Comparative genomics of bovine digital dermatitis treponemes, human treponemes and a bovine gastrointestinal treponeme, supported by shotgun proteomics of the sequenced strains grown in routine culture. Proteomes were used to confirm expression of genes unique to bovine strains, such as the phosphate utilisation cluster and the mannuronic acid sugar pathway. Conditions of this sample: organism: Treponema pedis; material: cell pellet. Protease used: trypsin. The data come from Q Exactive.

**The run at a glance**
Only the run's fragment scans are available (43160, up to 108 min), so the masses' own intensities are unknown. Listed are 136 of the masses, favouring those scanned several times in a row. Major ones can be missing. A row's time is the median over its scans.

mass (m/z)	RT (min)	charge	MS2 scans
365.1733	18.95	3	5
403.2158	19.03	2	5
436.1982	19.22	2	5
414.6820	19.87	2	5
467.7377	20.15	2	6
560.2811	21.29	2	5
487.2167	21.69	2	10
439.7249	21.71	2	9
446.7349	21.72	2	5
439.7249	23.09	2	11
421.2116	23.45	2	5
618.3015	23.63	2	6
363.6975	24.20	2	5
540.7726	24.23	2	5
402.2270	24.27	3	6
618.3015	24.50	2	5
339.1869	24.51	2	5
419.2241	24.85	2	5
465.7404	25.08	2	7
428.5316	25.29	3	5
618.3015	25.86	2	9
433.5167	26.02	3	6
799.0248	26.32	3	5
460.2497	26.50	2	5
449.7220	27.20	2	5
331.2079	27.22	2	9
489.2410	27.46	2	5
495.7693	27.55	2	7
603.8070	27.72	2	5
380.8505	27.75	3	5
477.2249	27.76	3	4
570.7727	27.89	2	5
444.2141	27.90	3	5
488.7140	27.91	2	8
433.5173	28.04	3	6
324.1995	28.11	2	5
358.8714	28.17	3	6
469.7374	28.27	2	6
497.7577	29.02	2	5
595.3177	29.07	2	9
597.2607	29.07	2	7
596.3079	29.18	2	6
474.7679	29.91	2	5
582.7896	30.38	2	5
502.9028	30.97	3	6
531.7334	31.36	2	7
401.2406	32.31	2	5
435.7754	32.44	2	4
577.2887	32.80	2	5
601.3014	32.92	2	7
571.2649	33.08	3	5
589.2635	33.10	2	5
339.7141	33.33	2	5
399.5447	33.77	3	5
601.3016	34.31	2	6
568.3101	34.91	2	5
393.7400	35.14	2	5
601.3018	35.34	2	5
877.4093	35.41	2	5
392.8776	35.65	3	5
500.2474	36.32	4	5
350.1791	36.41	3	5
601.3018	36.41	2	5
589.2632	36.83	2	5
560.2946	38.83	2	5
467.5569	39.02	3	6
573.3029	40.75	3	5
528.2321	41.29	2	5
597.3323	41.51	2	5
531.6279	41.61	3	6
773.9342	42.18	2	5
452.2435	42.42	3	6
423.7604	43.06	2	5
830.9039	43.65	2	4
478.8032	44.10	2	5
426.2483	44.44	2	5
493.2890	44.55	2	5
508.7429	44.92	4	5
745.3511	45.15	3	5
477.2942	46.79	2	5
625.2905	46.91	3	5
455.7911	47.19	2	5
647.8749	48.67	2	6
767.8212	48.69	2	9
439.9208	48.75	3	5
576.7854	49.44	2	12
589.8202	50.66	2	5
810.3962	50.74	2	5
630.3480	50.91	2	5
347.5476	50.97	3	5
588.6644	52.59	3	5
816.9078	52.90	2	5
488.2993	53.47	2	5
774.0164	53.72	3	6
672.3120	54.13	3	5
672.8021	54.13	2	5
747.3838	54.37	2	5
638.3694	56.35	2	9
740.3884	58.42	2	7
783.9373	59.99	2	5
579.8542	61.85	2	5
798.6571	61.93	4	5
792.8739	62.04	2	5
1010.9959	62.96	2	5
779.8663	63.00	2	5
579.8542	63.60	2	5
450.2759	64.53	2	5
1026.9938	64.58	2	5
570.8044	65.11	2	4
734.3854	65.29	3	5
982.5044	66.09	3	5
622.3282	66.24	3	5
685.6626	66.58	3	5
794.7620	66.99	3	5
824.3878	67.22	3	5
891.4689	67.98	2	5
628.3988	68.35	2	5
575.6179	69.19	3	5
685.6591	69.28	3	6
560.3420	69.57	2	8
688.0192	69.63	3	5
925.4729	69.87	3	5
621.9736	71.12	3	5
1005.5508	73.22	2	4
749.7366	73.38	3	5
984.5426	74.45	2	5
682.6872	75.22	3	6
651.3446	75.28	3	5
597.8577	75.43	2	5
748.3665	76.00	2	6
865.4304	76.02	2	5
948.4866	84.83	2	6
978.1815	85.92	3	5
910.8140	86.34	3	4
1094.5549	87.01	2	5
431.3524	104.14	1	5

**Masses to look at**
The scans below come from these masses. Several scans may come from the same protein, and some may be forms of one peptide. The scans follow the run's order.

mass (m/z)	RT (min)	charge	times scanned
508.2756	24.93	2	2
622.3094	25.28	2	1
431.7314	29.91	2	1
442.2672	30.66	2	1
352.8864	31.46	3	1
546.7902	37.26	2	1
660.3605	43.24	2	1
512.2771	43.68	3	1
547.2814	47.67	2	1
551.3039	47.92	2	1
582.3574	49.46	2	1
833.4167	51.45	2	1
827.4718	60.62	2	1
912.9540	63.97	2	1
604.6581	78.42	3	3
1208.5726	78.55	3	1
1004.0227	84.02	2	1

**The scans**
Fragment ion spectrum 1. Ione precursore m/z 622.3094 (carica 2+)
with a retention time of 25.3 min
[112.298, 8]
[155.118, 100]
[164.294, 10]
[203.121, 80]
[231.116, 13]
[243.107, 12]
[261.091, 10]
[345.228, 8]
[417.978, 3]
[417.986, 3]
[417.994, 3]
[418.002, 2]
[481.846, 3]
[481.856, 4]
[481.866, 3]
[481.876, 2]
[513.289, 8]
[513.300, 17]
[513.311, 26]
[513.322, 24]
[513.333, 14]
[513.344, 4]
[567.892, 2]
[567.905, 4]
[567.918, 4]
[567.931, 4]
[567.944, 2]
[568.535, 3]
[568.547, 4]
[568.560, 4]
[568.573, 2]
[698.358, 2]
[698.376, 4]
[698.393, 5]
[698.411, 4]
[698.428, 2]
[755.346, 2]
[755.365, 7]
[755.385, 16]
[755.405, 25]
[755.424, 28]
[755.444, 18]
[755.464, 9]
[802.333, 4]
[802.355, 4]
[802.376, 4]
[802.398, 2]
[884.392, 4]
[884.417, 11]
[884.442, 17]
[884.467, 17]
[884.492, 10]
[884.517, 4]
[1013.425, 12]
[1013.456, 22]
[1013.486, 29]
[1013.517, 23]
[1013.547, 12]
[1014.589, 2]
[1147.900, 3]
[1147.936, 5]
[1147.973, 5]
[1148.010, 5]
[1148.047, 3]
Assignments: 203.121 [a2], 231.116 [b2], 243.107 [int GGQ], 345.228 [y3], 513.311 [y5], 698.393 [y7], 755.424 [y8], 884.467 [y9], 1013.486 [y10]
Matches:
1) VMEEGGQPAVAR, probability 75%

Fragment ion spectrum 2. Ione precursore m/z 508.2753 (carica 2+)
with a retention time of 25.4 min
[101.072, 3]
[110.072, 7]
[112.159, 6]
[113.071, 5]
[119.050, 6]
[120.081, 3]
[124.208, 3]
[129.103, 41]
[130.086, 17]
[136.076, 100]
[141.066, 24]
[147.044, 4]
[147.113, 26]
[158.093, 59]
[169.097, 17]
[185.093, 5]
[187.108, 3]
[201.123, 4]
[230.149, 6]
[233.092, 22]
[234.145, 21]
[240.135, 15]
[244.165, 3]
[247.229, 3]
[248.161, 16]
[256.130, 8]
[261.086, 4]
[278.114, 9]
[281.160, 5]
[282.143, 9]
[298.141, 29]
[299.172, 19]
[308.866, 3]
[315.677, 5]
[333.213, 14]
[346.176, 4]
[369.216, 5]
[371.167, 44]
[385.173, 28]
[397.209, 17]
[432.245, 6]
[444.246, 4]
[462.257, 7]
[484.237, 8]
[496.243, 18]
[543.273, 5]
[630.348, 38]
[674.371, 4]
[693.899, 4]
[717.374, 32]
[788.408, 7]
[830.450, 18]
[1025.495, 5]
Assignments: 129.103 [y1-H2O], 130.086 [y1-NH3], 147.113 [y1], 158.093 [a2], 234.145 [y2], 256.130 [int SPA], 281.160 [b3-H2O], 282.143 [b3-NH3], 298.141 [int PAE], 299.172 [b3], 315.677 [y6 2+], 333.213 [y3], 369.216 [int ALSP], 385.173 [int SPAE], 397.209 [int PAEV], 444.246 [y4-H2O], 462.257 [y4], 484.237 [int PAEVS], 630.348 [y6], 717.374 [y7]
Matches:
1) NALSPAEVSK, probability 99%
From: Transcription termination/antitermination protein NusA (nusA, S5ZWX3, Treponema pedis)

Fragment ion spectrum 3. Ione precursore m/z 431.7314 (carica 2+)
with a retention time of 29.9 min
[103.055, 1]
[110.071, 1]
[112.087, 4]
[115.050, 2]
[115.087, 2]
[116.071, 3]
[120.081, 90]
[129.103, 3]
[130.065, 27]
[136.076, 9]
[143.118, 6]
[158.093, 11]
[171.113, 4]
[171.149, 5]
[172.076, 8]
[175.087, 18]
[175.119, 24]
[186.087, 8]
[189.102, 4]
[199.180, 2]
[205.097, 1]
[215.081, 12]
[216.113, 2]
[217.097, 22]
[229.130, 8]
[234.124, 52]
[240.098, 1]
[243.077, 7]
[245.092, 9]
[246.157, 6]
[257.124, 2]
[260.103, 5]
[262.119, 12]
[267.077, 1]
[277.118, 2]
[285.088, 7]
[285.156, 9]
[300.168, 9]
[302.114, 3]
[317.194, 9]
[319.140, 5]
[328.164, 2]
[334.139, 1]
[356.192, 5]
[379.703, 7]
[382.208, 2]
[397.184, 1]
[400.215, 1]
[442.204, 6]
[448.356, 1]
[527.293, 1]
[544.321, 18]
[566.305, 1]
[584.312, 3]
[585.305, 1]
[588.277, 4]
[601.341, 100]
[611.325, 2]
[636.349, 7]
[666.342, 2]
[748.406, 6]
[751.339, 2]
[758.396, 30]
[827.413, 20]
Assignments: 112.087 [imm(R-NH3)], 120.081 [imm(F)], 143.118 [int GI-CO], 158.093 [y1-NH3], 171.113 [int GI], 175.119 [y1], 186.087 [int NA], 205.097 [int FG], 229.130 [y2-NH3], 234.124 [a2], 245.092 [b2-NH3], 246.157 [y2], 257.124 [int NAA], 262.119 [b2], 285.156 [int GIN], 300.168 [y3-NH3], 302.114 [b3-NH3], 317.194 [y3], 319.140 [b3], 356.192 [int GINA], 527.293 [y5-NH3], 544.321 [y5], 584.312 [y6-NH3], 601.341 [y6], 748.406 [y7]
Matches:
1) NFGINAAR, probability 99%
From: Transcription termination/antitermination protein NusA (nusA, S5ZWX3, Treponema pedis)

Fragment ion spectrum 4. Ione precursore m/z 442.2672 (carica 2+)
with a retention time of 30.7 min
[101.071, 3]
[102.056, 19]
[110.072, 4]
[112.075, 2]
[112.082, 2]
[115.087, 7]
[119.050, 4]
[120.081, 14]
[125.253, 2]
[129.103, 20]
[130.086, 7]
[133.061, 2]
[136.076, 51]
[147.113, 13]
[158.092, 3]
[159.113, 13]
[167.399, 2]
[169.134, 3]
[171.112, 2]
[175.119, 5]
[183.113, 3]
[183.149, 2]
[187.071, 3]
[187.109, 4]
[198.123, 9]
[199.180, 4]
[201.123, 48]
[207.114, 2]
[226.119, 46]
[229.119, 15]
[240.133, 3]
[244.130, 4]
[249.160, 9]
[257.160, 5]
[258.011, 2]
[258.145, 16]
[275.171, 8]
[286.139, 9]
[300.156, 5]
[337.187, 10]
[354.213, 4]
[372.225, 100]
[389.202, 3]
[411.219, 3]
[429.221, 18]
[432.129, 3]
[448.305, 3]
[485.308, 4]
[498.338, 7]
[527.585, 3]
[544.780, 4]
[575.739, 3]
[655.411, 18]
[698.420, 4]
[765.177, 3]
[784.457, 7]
Assignments: 101.071 [imm(Q)], 102.056 [imm(E)], 129.103 [y1-H2O], 130.086 [y1-NH3], 147.113 [y1], 171.112 [int GL], 187.071 [int EG], 198.123 [int PQ-CO], 201.123 [a2], 226.119 [int PQ], 229.119 [b2], 257.160 [y2-H2O], 258.145 [a3], 275.171 [y2], 286.139 [b3], 300.156 [int EGL], 354.213 [y3-H2O], 372.225 [y3], 485.308 [y4], 655.411 [y6], 784.457 [y7]
Matches:
1) VEGLLPQK, probability 99%
From: Transcription termination/antitermination protein NusA (nusA, S5ZWX3, Treponema pedis)

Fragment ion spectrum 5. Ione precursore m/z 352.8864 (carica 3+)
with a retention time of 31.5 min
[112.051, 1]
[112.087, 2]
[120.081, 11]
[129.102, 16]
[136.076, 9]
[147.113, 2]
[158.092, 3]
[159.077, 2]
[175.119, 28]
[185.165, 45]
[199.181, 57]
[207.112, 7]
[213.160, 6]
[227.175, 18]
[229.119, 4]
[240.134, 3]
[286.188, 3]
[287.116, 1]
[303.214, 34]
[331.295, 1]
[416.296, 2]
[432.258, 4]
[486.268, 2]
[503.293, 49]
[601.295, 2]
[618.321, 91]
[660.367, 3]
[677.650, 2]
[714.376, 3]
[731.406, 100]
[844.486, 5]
Assignments: 112.087 [imm(R-NH3)], 158.092 [y1-NH3], 175.119 [y1], 185.165 [a2], 199.181 [int II-CO], 213.160 [b2], 227.175 [int II], 229.119 [int LD], 286.188 [y2-NH3], 303.214 [y2], 432.258 [y3], 486.268 [y4-NH3], 503.293 [y4], 601.295 [y5-NH3], 618.321 [y5], 714.376 [y6-NH3], 731.406 [y6], 844.486 [y7]
Matches:
1) VIILDAEKR, probability 99%
From: Transcription termination/antitermination protein NusA (nusA, S5ZWX3, Treponema pedis)

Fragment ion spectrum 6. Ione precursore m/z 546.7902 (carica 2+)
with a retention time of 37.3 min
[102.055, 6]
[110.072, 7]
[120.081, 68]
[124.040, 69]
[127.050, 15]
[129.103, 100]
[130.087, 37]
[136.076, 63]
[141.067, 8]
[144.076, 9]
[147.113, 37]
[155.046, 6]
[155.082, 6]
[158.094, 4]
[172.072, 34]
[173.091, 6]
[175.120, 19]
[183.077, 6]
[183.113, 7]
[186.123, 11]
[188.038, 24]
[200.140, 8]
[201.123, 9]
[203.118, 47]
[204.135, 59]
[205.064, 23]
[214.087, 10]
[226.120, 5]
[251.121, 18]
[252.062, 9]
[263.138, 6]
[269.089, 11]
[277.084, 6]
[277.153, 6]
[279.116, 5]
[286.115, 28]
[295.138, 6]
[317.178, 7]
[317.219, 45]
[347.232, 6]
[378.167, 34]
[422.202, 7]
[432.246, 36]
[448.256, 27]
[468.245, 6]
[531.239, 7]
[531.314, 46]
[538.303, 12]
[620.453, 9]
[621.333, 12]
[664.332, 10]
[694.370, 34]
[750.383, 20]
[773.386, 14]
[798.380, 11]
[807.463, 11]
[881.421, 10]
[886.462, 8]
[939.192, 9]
Assignments: 129.103 [y1-H2O], 130.087 [y1-NH3], 136.076 [imm(Y)], 144.076 [a2], 147.113 [y1], 155.046 [b2-NH3], 172.072 [b2], 186.123 [y2-H2O], 204.135 [y2], 269.089 [b3-NH3], 286.115 [b3], 317.219 [y3], 378.167 [int YVD], 432.246 [y4], 531.314 [y5], 807.463 [y7]
Matches:
1) NGNIYVDLGK, probability 99%
From: Transcription termination/antitermination protein NusA (nusA, S5ZWX3, Treponema pedis)

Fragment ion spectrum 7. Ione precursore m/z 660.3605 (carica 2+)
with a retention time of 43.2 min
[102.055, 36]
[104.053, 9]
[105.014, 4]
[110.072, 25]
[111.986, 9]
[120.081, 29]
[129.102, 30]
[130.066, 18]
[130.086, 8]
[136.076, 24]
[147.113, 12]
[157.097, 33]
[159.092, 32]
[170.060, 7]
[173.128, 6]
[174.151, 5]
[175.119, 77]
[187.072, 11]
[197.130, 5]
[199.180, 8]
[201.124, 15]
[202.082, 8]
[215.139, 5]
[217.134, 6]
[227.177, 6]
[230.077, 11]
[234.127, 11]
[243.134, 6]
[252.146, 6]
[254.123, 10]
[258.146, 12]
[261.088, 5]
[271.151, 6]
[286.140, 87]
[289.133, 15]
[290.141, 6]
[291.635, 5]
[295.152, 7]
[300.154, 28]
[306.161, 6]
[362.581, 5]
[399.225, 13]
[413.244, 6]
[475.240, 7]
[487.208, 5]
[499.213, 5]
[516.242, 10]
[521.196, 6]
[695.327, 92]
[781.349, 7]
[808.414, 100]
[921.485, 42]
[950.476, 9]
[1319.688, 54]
Assignments: 102.055 [imm(E)], 110.072 [imm(H)], 129.102 [a2], 136.076 [imm(Y)], 157.097 [b2], 175.119 [y1], 187.072 [int GE], 199.180 [int II-CO], 215.139 [int EI-CO], 227.177 [int II], 243.134 [int EI], 258.146 [a3], 286.140 [b3], 295.152 [y2-NH3], 300.154 [int GEI], 399.225 [b4], 475.240 [y3], 695.327 [y5], 808.414 [y6], 921.485 [y7]
Matches:
1) VGEIIIGYYHR, probability 99%
From: Transcription termination/antitermination protein NusA (nusA, S5ZWX3, Treponema pedis)

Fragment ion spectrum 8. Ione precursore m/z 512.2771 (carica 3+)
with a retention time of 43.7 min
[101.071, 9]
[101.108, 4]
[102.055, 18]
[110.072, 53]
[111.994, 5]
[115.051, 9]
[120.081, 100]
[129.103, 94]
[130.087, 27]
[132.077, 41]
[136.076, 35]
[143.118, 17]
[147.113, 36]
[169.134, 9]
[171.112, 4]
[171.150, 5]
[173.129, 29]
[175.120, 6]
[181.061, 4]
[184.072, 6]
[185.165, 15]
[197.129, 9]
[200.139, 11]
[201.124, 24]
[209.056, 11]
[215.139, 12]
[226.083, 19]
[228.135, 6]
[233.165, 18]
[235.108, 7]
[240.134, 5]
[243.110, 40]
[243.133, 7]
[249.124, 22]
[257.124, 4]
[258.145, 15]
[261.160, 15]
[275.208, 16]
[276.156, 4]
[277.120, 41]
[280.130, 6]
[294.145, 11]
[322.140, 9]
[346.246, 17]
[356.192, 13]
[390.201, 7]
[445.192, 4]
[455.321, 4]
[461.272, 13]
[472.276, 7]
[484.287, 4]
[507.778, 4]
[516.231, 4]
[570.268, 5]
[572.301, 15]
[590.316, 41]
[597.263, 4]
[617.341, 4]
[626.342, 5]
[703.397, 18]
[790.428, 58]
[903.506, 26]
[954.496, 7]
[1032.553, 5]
Assignments: 101.071 [imm(Q)], 101.108 [imm(K)], 102.055 [imm(E)], 120.081 [imm(F)], 129.103 [y1-H2O], 130.087 [y1-NH3], 147.113 [y1], 173.129 [int IS-CO], 200.139 [int AK], 201.124 [int IS], 215.139 [int EI-CO], 226.083 [b2-NH3], 233.165 [int IF-CO], 243.110 [b2], 243.133 [int EI], 249.124 [int FE-CO], 261.160 [int IF], 275.208 [y2], 277.120 [int FE], 346.246 [y3], 356.192 [b3], 390.201 [int IFE], 445.192 [int SLED], 461.272 [y4], 507.778 [y9-H2O 2+], 572.301 [y5-H2O], 590.316 [y5], 703.397 [y6], 790.428 [y7], 903.506 [y8], 1032.553 [y9]
Matches:
1) NQIFEISLEDAKK, probability 99%
From: Transcription termination/antitermination protein NusA (nusA, S5ZWX3, Treponema pedis)

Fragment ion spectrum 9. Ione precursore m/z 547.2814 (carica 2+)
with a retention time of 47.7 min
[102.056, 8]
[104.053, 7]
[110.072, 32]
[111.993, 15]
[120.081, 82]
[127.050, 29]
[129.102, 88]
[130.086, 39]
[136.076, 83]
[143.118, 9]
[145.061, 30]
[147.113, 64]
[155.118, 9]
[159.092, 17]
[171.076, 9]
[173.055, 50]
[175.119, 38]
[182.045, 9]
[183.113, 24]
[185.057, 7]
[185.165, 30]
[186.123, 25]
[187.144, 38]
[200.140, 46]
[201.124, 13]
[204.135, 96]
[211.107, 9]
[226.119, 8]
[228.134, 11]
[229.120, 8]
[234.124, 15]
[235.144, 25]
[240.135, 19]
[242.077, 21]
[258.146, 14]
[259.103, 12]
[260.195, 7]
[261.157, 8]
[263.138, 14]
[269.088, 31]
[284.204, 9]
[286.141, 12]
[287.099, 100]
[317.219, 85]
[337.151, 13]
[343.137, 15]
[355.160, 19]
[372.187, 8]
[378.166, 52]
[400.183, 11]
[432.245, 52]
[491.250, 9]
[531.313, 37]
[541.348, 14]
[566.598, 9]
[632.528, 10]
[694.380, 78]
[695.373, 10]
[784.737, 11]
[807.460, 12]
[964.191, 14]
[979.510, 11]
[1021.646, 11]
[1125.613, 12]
Relative to scan 6, the neutral mass is about 0.98 Da heavier. Recurring here: scan 6's y1, y2, y3, y4, y5 and y7. Shifted by that mass: that scan's b2 to 173.055, b3 to 287.099.
Assignments: 129.102 [y1-H2O], 130.086 [y1-NH3], 136.076 [imm(Y)], 145.061 [a2], 147.113 [y1], 173.055 [b2], 186.123 [y2-H2O], 200.140 [int NI-CO], 201.124 [int DL-CO], 204.135 [y2], 228.134 [int NI], 229.120 [int DL], 235.144 [int YV-CO], 259.103 [a3], 263.138 [int YV], 269.088 [b3-H2O], 286.141 [int DLG], 287.099 [b3], 317.219 [y3], 372.187 [a4], 378.166 [int YVD], 400.183 [b4], 432.245 [y4], 491.250 [int IYVD], 531.313 [y5], 694.380 [y6], 807.460 [y7]
Matches:
1) N[Deamidated]GNIYVDLGK, probability 95%
From: Transcription termination/antitermination protein NusA (nusA, S5ZWX3, Treponema pedis)

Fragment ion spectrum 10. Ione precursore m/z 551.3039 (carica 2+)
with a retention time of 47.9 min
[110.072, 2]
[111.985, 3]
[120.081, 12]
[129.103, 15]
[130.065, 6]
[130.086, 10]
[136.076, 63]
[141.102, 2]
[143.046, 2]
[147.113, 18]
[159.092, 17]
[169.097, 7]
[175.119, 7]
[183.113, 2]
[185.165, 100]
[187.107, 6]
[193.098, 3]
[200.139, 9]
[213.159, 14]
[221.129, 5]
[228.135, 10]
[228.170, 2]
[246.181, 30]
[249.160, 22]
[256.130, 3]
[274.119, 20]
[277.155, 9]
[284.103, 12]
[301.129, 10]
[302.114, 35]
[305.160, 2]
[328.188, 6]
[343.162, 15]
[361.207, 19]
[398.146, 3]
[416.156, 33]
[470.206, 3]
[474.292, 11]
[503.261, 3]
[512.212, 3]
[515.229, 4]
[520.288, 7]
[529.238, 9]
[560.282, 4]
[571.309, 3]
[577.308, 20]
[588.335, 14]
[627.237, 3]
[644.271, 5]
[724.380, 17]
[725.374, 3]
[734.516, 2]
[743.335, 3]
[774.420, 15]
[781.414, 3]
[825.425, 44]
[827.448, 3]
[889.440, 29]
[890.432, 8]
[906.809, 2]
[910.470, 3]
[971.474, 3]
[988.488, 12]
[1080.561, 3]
Assignments: 129.103 [y1-H2O], 130.086 [y1-NH3], 147.113 [y1], 159.092 [imm(W)], 185.165 [a2], 213.159 [b2], 228.170 [y2-H2O], 246.181 [y2], 328.188 [b3], 343.162 [int NID], 361.207 [y3], 416.156 [int DWN], 474.292 [y4], 515.229 [int VDWN], 529.238 [int DWNI], 571.309 [y5-NH3], 588.335 [y5], 774.420 [y6], 889.440 [y7], 971.474 [y8-NH3]
Matches:
1) LVDWNIDVK, probability 99%
From: Transcription termination/antitermination protein NusA (nusA, S5ZWX3, Treponema pedis)
Probably co-isolated: IYTFGPTFR (2+), giving 175.119 [y1], 277.155 [b2], 520.288 [y4], 577.308 [y5], 724.380 [y6], 825.425 [y7], 988.488 [y8]

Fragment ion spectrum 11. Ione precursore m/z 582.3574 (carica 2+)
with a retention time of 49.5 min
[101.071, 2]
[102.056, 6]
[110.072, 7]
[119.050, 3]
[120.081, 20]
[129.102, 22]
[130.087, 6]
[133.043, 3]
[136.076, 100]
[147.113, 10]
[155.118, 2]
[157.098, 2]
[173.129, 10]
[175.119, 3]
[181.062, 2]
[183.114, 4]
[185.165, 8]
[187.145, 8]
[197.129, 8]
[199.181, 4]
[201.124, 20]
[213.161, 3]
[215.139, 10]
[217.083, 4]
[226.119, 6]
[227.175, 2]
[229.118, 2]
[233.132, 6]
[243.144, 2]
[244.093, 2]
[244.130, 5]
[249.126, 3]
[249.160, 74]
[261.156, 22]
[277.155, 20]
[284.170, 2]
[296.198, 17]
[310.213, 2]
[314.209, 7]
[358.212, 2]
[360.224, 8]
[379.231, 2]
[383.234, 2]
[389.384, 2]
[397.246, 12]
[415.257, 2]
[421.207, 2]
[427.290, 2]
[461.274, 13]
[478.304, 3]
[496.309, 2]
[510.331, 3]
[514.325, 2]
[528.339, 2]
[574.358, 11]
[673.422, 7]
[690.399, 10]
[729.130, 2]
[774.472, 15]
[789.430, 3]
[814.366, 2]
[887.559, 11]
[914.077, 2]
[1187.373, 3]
Assignments: 129.102 [y1-H2O], 130.087 [y1-NH3], 136.076 [imm(Y)], 147.113 [y1], 173.129 [int TV-CO], 183.114 [int TV-H2O], 185.165 [int VL-CO], 187.145 [int IT-CO], 197.129 [int IT-H2O], 199.181 [int II-CO], 201.124 [int TV], 213.161 [int VL], 215.139 [int IT], 227.175 [int II], 243.144 [y2-H2O], 244.130 [y2-NH3], 249.160 [a2], 261.156 [y2], 277.155 [b2], 296.198 [int ITV-H2O], 314.209 [int ITV], 360.224 [y3], 379.231 [y7-NH3 2+], 415.257 [int TVLT], 427.290 [int IITV], 461.274 [y4], 574.358 [y5], 673.422 [y6], 774.472 [y7], 887.559 [y8]
Matches:
1) YIITVLTVNK, probability 99%
From: Uncharacterized protein (TPE_2537, S6A960, Treponema pedis)

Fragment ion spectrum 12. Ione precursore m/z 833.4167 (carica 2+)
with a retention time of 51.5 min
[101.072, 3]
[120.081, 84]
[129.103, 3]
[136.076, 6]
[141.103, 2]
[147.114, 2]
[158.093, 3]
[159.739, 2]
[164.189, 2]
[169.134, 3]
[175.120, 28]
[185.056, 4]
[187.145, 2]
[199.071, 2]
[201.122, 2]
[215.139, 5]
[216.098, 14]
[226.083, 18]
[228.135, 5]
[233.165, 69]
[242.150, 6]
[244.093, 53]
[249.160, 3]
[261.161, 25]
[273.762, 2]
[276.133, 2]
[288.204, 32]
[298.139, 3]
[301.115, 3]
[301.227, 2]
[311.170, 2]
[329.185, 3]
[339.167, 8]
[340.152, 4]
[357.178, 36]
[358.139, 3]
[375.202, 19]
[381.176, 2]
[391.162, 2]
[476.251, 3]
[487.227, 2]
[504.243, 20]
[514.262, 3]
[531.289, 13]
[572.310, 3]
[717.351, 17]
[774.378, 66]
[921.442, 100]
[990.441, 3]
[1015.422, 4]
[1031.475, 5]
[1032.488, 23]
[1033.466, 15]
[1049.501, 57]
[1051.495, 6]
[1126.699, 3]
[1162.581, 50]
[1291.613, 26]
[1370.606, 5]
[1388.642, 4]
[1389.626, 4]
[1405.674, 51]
Assignments: 101.072 [imm(Q)], 120.081 [imm(F)], 158.093 [y1-NH3], 175.120 [y1], 216.098 [int NE-CO], 226.083 [int NE-H2O], 228.135 [int IN], 233.165 [a2], 242.150 [int LQ], 244.093 [int NE], 261.161 [b2], 276.133 [int QF], 288.204 [y2], 301.115 [int GEN], 339.167 [int INE-H2O], 357.178 [int INE], 358.139 [int GGEN], 375.202 [b3], 391.162 [int FGGE], 476.251 [a4], 487.227 [b4-NH3], 504.243 [b4], 514.262 [y4-NH3], 531.289 [y4], 717.351 [y6], 774.378 [y7], 921.442 [y8], 1031.475 [y9-H2O], 1032.488 [y9-NH3], 1049.501 [y9], 1162.581 [y10], 1291.613 [y11], 1388.642 [y12-NH3], 1405.674 [y12]
Matches:
1) FINELQFGGENEIR, probability 99%
From: Uncharacterized protein (TPE_2537, S6A960, Treponema pedis)

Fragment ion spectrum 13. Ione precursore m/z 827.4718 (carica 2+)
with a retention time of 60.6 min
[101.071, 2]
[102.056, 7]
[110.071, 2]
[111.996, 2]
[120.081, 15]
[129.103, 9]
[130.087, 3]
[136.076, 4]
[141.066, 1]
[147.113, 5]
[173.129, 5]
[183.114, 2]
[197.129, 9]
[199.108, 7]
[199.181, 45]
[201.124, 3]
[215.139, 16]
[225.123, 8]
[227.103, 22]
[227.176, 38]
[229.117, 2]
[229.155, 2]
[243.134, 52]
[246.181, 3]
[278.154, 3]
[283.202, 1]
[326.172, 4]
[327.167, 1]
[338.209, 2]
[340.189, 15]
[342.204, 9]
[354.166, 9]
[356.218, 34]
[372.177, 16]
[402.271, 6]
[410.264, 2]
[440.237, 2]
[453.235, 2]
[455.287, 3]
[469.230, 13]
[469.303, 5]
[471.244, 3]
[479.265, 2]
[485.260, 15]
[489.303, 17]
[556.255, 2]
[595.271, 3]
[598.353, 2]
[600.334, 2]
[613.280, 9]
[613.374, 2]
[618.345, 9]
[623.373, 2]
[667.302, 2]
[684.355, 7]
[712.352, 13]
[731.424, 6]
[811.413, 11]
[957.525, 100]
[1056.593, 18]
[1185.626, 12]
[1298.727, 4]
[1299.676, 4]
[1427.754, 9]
Assignments: 102.056 [imm(E)], 129.103 [y1-H2O], 130.087 [y1-NH3], 147.113 [y1], 197.129 [int VP], 199.108 [int PE-CO], 199.181 [a2], 201.124 [int EV-CO], 215.139 [int LE-CO], 225.123 [int LE-H2O], 227.103 [int PE], 227.176 [b2], 229.117 [int EV], 229.155 [y2-NH3], 243.134 [int LE], 246.181 [y2], 326.172 [int EVP], 338.209 [b3-H2O], 340.189 [int PEI], 342.204 [int LEV], 354.166 [int ELE-H2O], 356.218 [b3], 372.177 [int ELE], 402.271 [y4], 469.230 [int PEIE], 469.303 [b4], 471.244 [int ELEV], 479.265 [y9 2+], 485.260 [int LELE], 489.303 [y5], 600.334 [y6-H2O], 613.280 [int PEIESG], 618.345 [y6], 731.424 [y7], 957.525 [y9], 1056.593 [y10], 1185.626 [y11], 1298.727 [y12], 1427.754 [y13]
Matches:
1) ILELEVPEIESGVVK, probability 99%
From: Transcription termination/antitermination protein NusA (nusA, S5ZWX3, Treponema pedis)

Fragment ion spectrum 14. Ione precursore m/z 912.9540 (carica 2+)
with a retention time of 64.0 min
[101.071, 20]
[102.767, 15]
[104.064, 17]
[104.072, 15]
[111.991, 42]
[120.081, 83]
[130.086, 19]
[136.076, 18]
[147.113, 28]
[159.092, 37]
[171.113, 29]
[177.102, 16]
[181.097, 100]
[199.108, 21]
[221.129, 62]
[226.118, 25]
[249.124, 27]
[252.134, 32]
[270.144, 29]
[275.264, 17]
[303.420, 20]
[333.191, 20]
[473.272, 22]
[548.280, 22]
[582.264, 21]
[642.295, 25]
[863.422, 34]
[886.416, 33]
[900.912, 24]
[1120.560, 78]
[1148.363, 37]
Assignments: 101.071 [imm(Q)], 120.081 [imm(F)], 130.086 [y1-NH3], 147.113 [y1], 159.092 [imm(W)], 171.113 [int PT-CO], 181.097 [int PT-H2O], 199.108 [int PT], 221.129 [a2], 249.124 [b2], 252.134 [int PTA-H2O], 270.144 [int PTA], 333.191 [y2], 548.280 [y4], 863.422 [y7], 1120.560 [y10]
Matches:
1) TFPTAWGSISLDSQWK as its M+1 isotope, probability 90%
From: Uncharacterized protein (TPE_2537, S6A960, Treponema pedis)

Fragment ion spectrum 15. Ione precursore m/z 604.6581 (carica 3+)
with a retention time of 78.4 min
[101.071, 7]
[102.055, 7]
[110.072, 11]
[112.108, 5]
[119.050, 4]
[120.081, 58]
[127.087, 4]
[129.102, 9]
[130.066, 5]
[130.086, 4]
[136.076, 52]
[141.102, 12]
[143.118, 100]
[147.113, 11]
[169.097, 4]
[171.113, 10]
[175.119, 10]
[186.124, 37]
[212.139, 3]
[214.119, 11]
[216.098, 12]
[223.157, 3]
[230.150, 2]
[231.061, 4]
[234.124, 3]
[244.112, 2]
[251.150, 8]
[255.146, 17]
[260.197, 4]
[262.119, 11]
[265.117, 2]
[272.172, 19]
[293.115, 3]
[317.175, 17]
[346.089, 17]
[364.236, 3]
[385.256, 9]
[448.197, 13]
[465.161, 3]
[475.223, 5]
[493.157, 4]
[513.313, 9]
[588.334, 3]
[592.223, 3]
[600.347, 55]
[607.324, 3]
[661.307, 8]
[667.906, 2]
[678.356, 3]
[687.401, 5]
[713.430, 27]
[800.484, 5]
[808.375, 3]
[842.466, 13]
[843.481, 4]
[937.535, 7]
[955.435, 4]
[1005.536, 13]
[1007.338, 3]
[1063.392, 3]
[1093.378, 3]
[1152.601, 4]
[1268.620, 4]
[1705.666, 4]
Assignments: 101.071 [imm(Q)], 102.055 [imm(E)], 110.072 [imm(H)], 120.081 [imm(F)], 129.102 [y1-H2O], 130.086 [y1-NH3], 143.118 [a2], 147.113 [y1], 171.113 [b2], 230.150 [y4 2+], 260.197 [y2], 346.089 [int DDD], 364.236 [int LHI], 493.157 [int DDDF], 588.334 [y5], 687.401 [y6], 800.484 [y7], 937.535 [y8]
Matches:
1) GIDDDFVLHIVEQALK, probability 99%
From: Transcription termination/antitermination protein NusA (nusA, S5ZWX3, Treponema pedis)

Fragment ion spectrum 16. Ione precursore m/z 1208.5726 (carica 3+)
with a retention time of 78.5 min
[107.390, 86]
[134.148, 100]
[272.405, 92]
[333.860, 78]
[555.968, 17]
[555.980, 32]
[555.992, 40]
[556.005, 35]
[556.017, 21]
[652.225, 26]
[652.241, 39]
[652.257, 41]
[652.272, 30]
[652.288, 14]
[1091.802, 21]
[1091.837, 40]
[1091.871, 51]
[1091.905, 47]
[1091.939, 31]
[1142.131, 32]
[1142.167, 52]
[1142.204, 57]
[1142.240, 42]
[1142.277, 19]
Assignments: nothing assigned
Matches: no reliable match

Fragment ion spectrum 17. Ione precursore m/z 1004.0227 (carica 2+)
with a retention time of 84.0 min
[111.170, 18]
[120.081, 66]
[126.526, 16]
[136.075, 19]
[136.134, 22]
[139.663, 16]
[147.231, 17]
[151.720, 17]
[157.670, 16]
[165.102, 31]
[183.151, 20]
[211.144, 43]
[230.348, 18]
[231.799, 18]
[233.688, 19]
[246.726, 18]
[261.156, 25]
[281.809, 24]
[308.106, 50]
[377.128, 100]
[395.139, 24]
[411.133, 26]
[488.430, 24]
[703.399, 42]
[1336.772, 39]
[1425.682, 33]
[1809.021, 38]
Assignments: 120.081 [imm(F)], 136.075 [imm(Y)], 183.151 [int IP-CO], 211.144 [int IP], 261.156 [y2], 308.106 [b2], 377.128 [b3-H2O], 395.139 [b3], 411.133 [int C[Carbamidomethyl]SY], 703.399 [y6], 1336.772 [y11]
Matches:
1) FC[Carbamidomethyl]SYIPLFYIESILNK, probability 90%
From: Uncharacterized protein (TPE_2537, S6A960, Treponema pedis)

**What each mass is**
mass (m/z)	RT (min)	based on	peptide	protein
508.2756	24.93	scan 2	NALSPAEVSK	nusA
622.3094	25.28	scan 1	VMEEGGQPAVAR (uncertain)	-
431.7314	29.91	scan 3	NFGINAAR	nusA
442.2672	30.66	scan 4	VEGLLPQK	nusA
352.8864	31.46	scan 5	VIILDAEKR	nusA
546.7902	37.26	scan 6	NGNIYVDLGK	nusA
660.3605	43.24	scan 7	VGEIIIGYYHR	nusA
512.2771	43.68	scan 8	NQIFEISLEDAKK	nusA
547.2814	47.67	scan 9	N[Deamidated]GNIYVDLGK	nusA
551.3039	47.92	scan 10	LVDWNIDVK	nusA
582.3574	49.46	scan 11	YIITVLTVNK	Uncharacterized protein (S6A960)
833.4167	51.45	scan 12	FINELQFGGENEIR	Uncharacterized protein (S6A960)
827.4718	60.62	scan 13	ILELEVPEIESGVVK	nusA
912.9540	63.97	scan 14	TFPTAWGSISLDSQWK as its M+1 isotope	Uncharacterized protein (S6A960)
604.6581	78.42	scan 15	GIDDDFVLHIVEQALK	nusA
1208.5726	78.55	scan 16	not assigned	-
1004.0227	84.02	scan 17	FC[Carbamidomethyl]SYIPLFYIESILNK	Uncharacterized protein (S6A960)

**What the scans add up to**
- Scans 2, 3, 4, 5, 6, 7, 8, 9, 10, 13 and 15: 10 peptides of Transcription termination/antitermination protein NusA (nusA, S5ZWX3, Treponema pedis). These scans cover residues 15-30, 64-76, 95-102, 128-138, 141-158, 209-223, 287-305 and 333-341 of its 495 residues.
- Scans 11, 12, 14 and 17: 4 peptides of Uncharacterized protein (TPE_2537, S6A960, Treponema pedis). These scans cover residues 161-190, 236-251 and 340-349 of its 363 residues.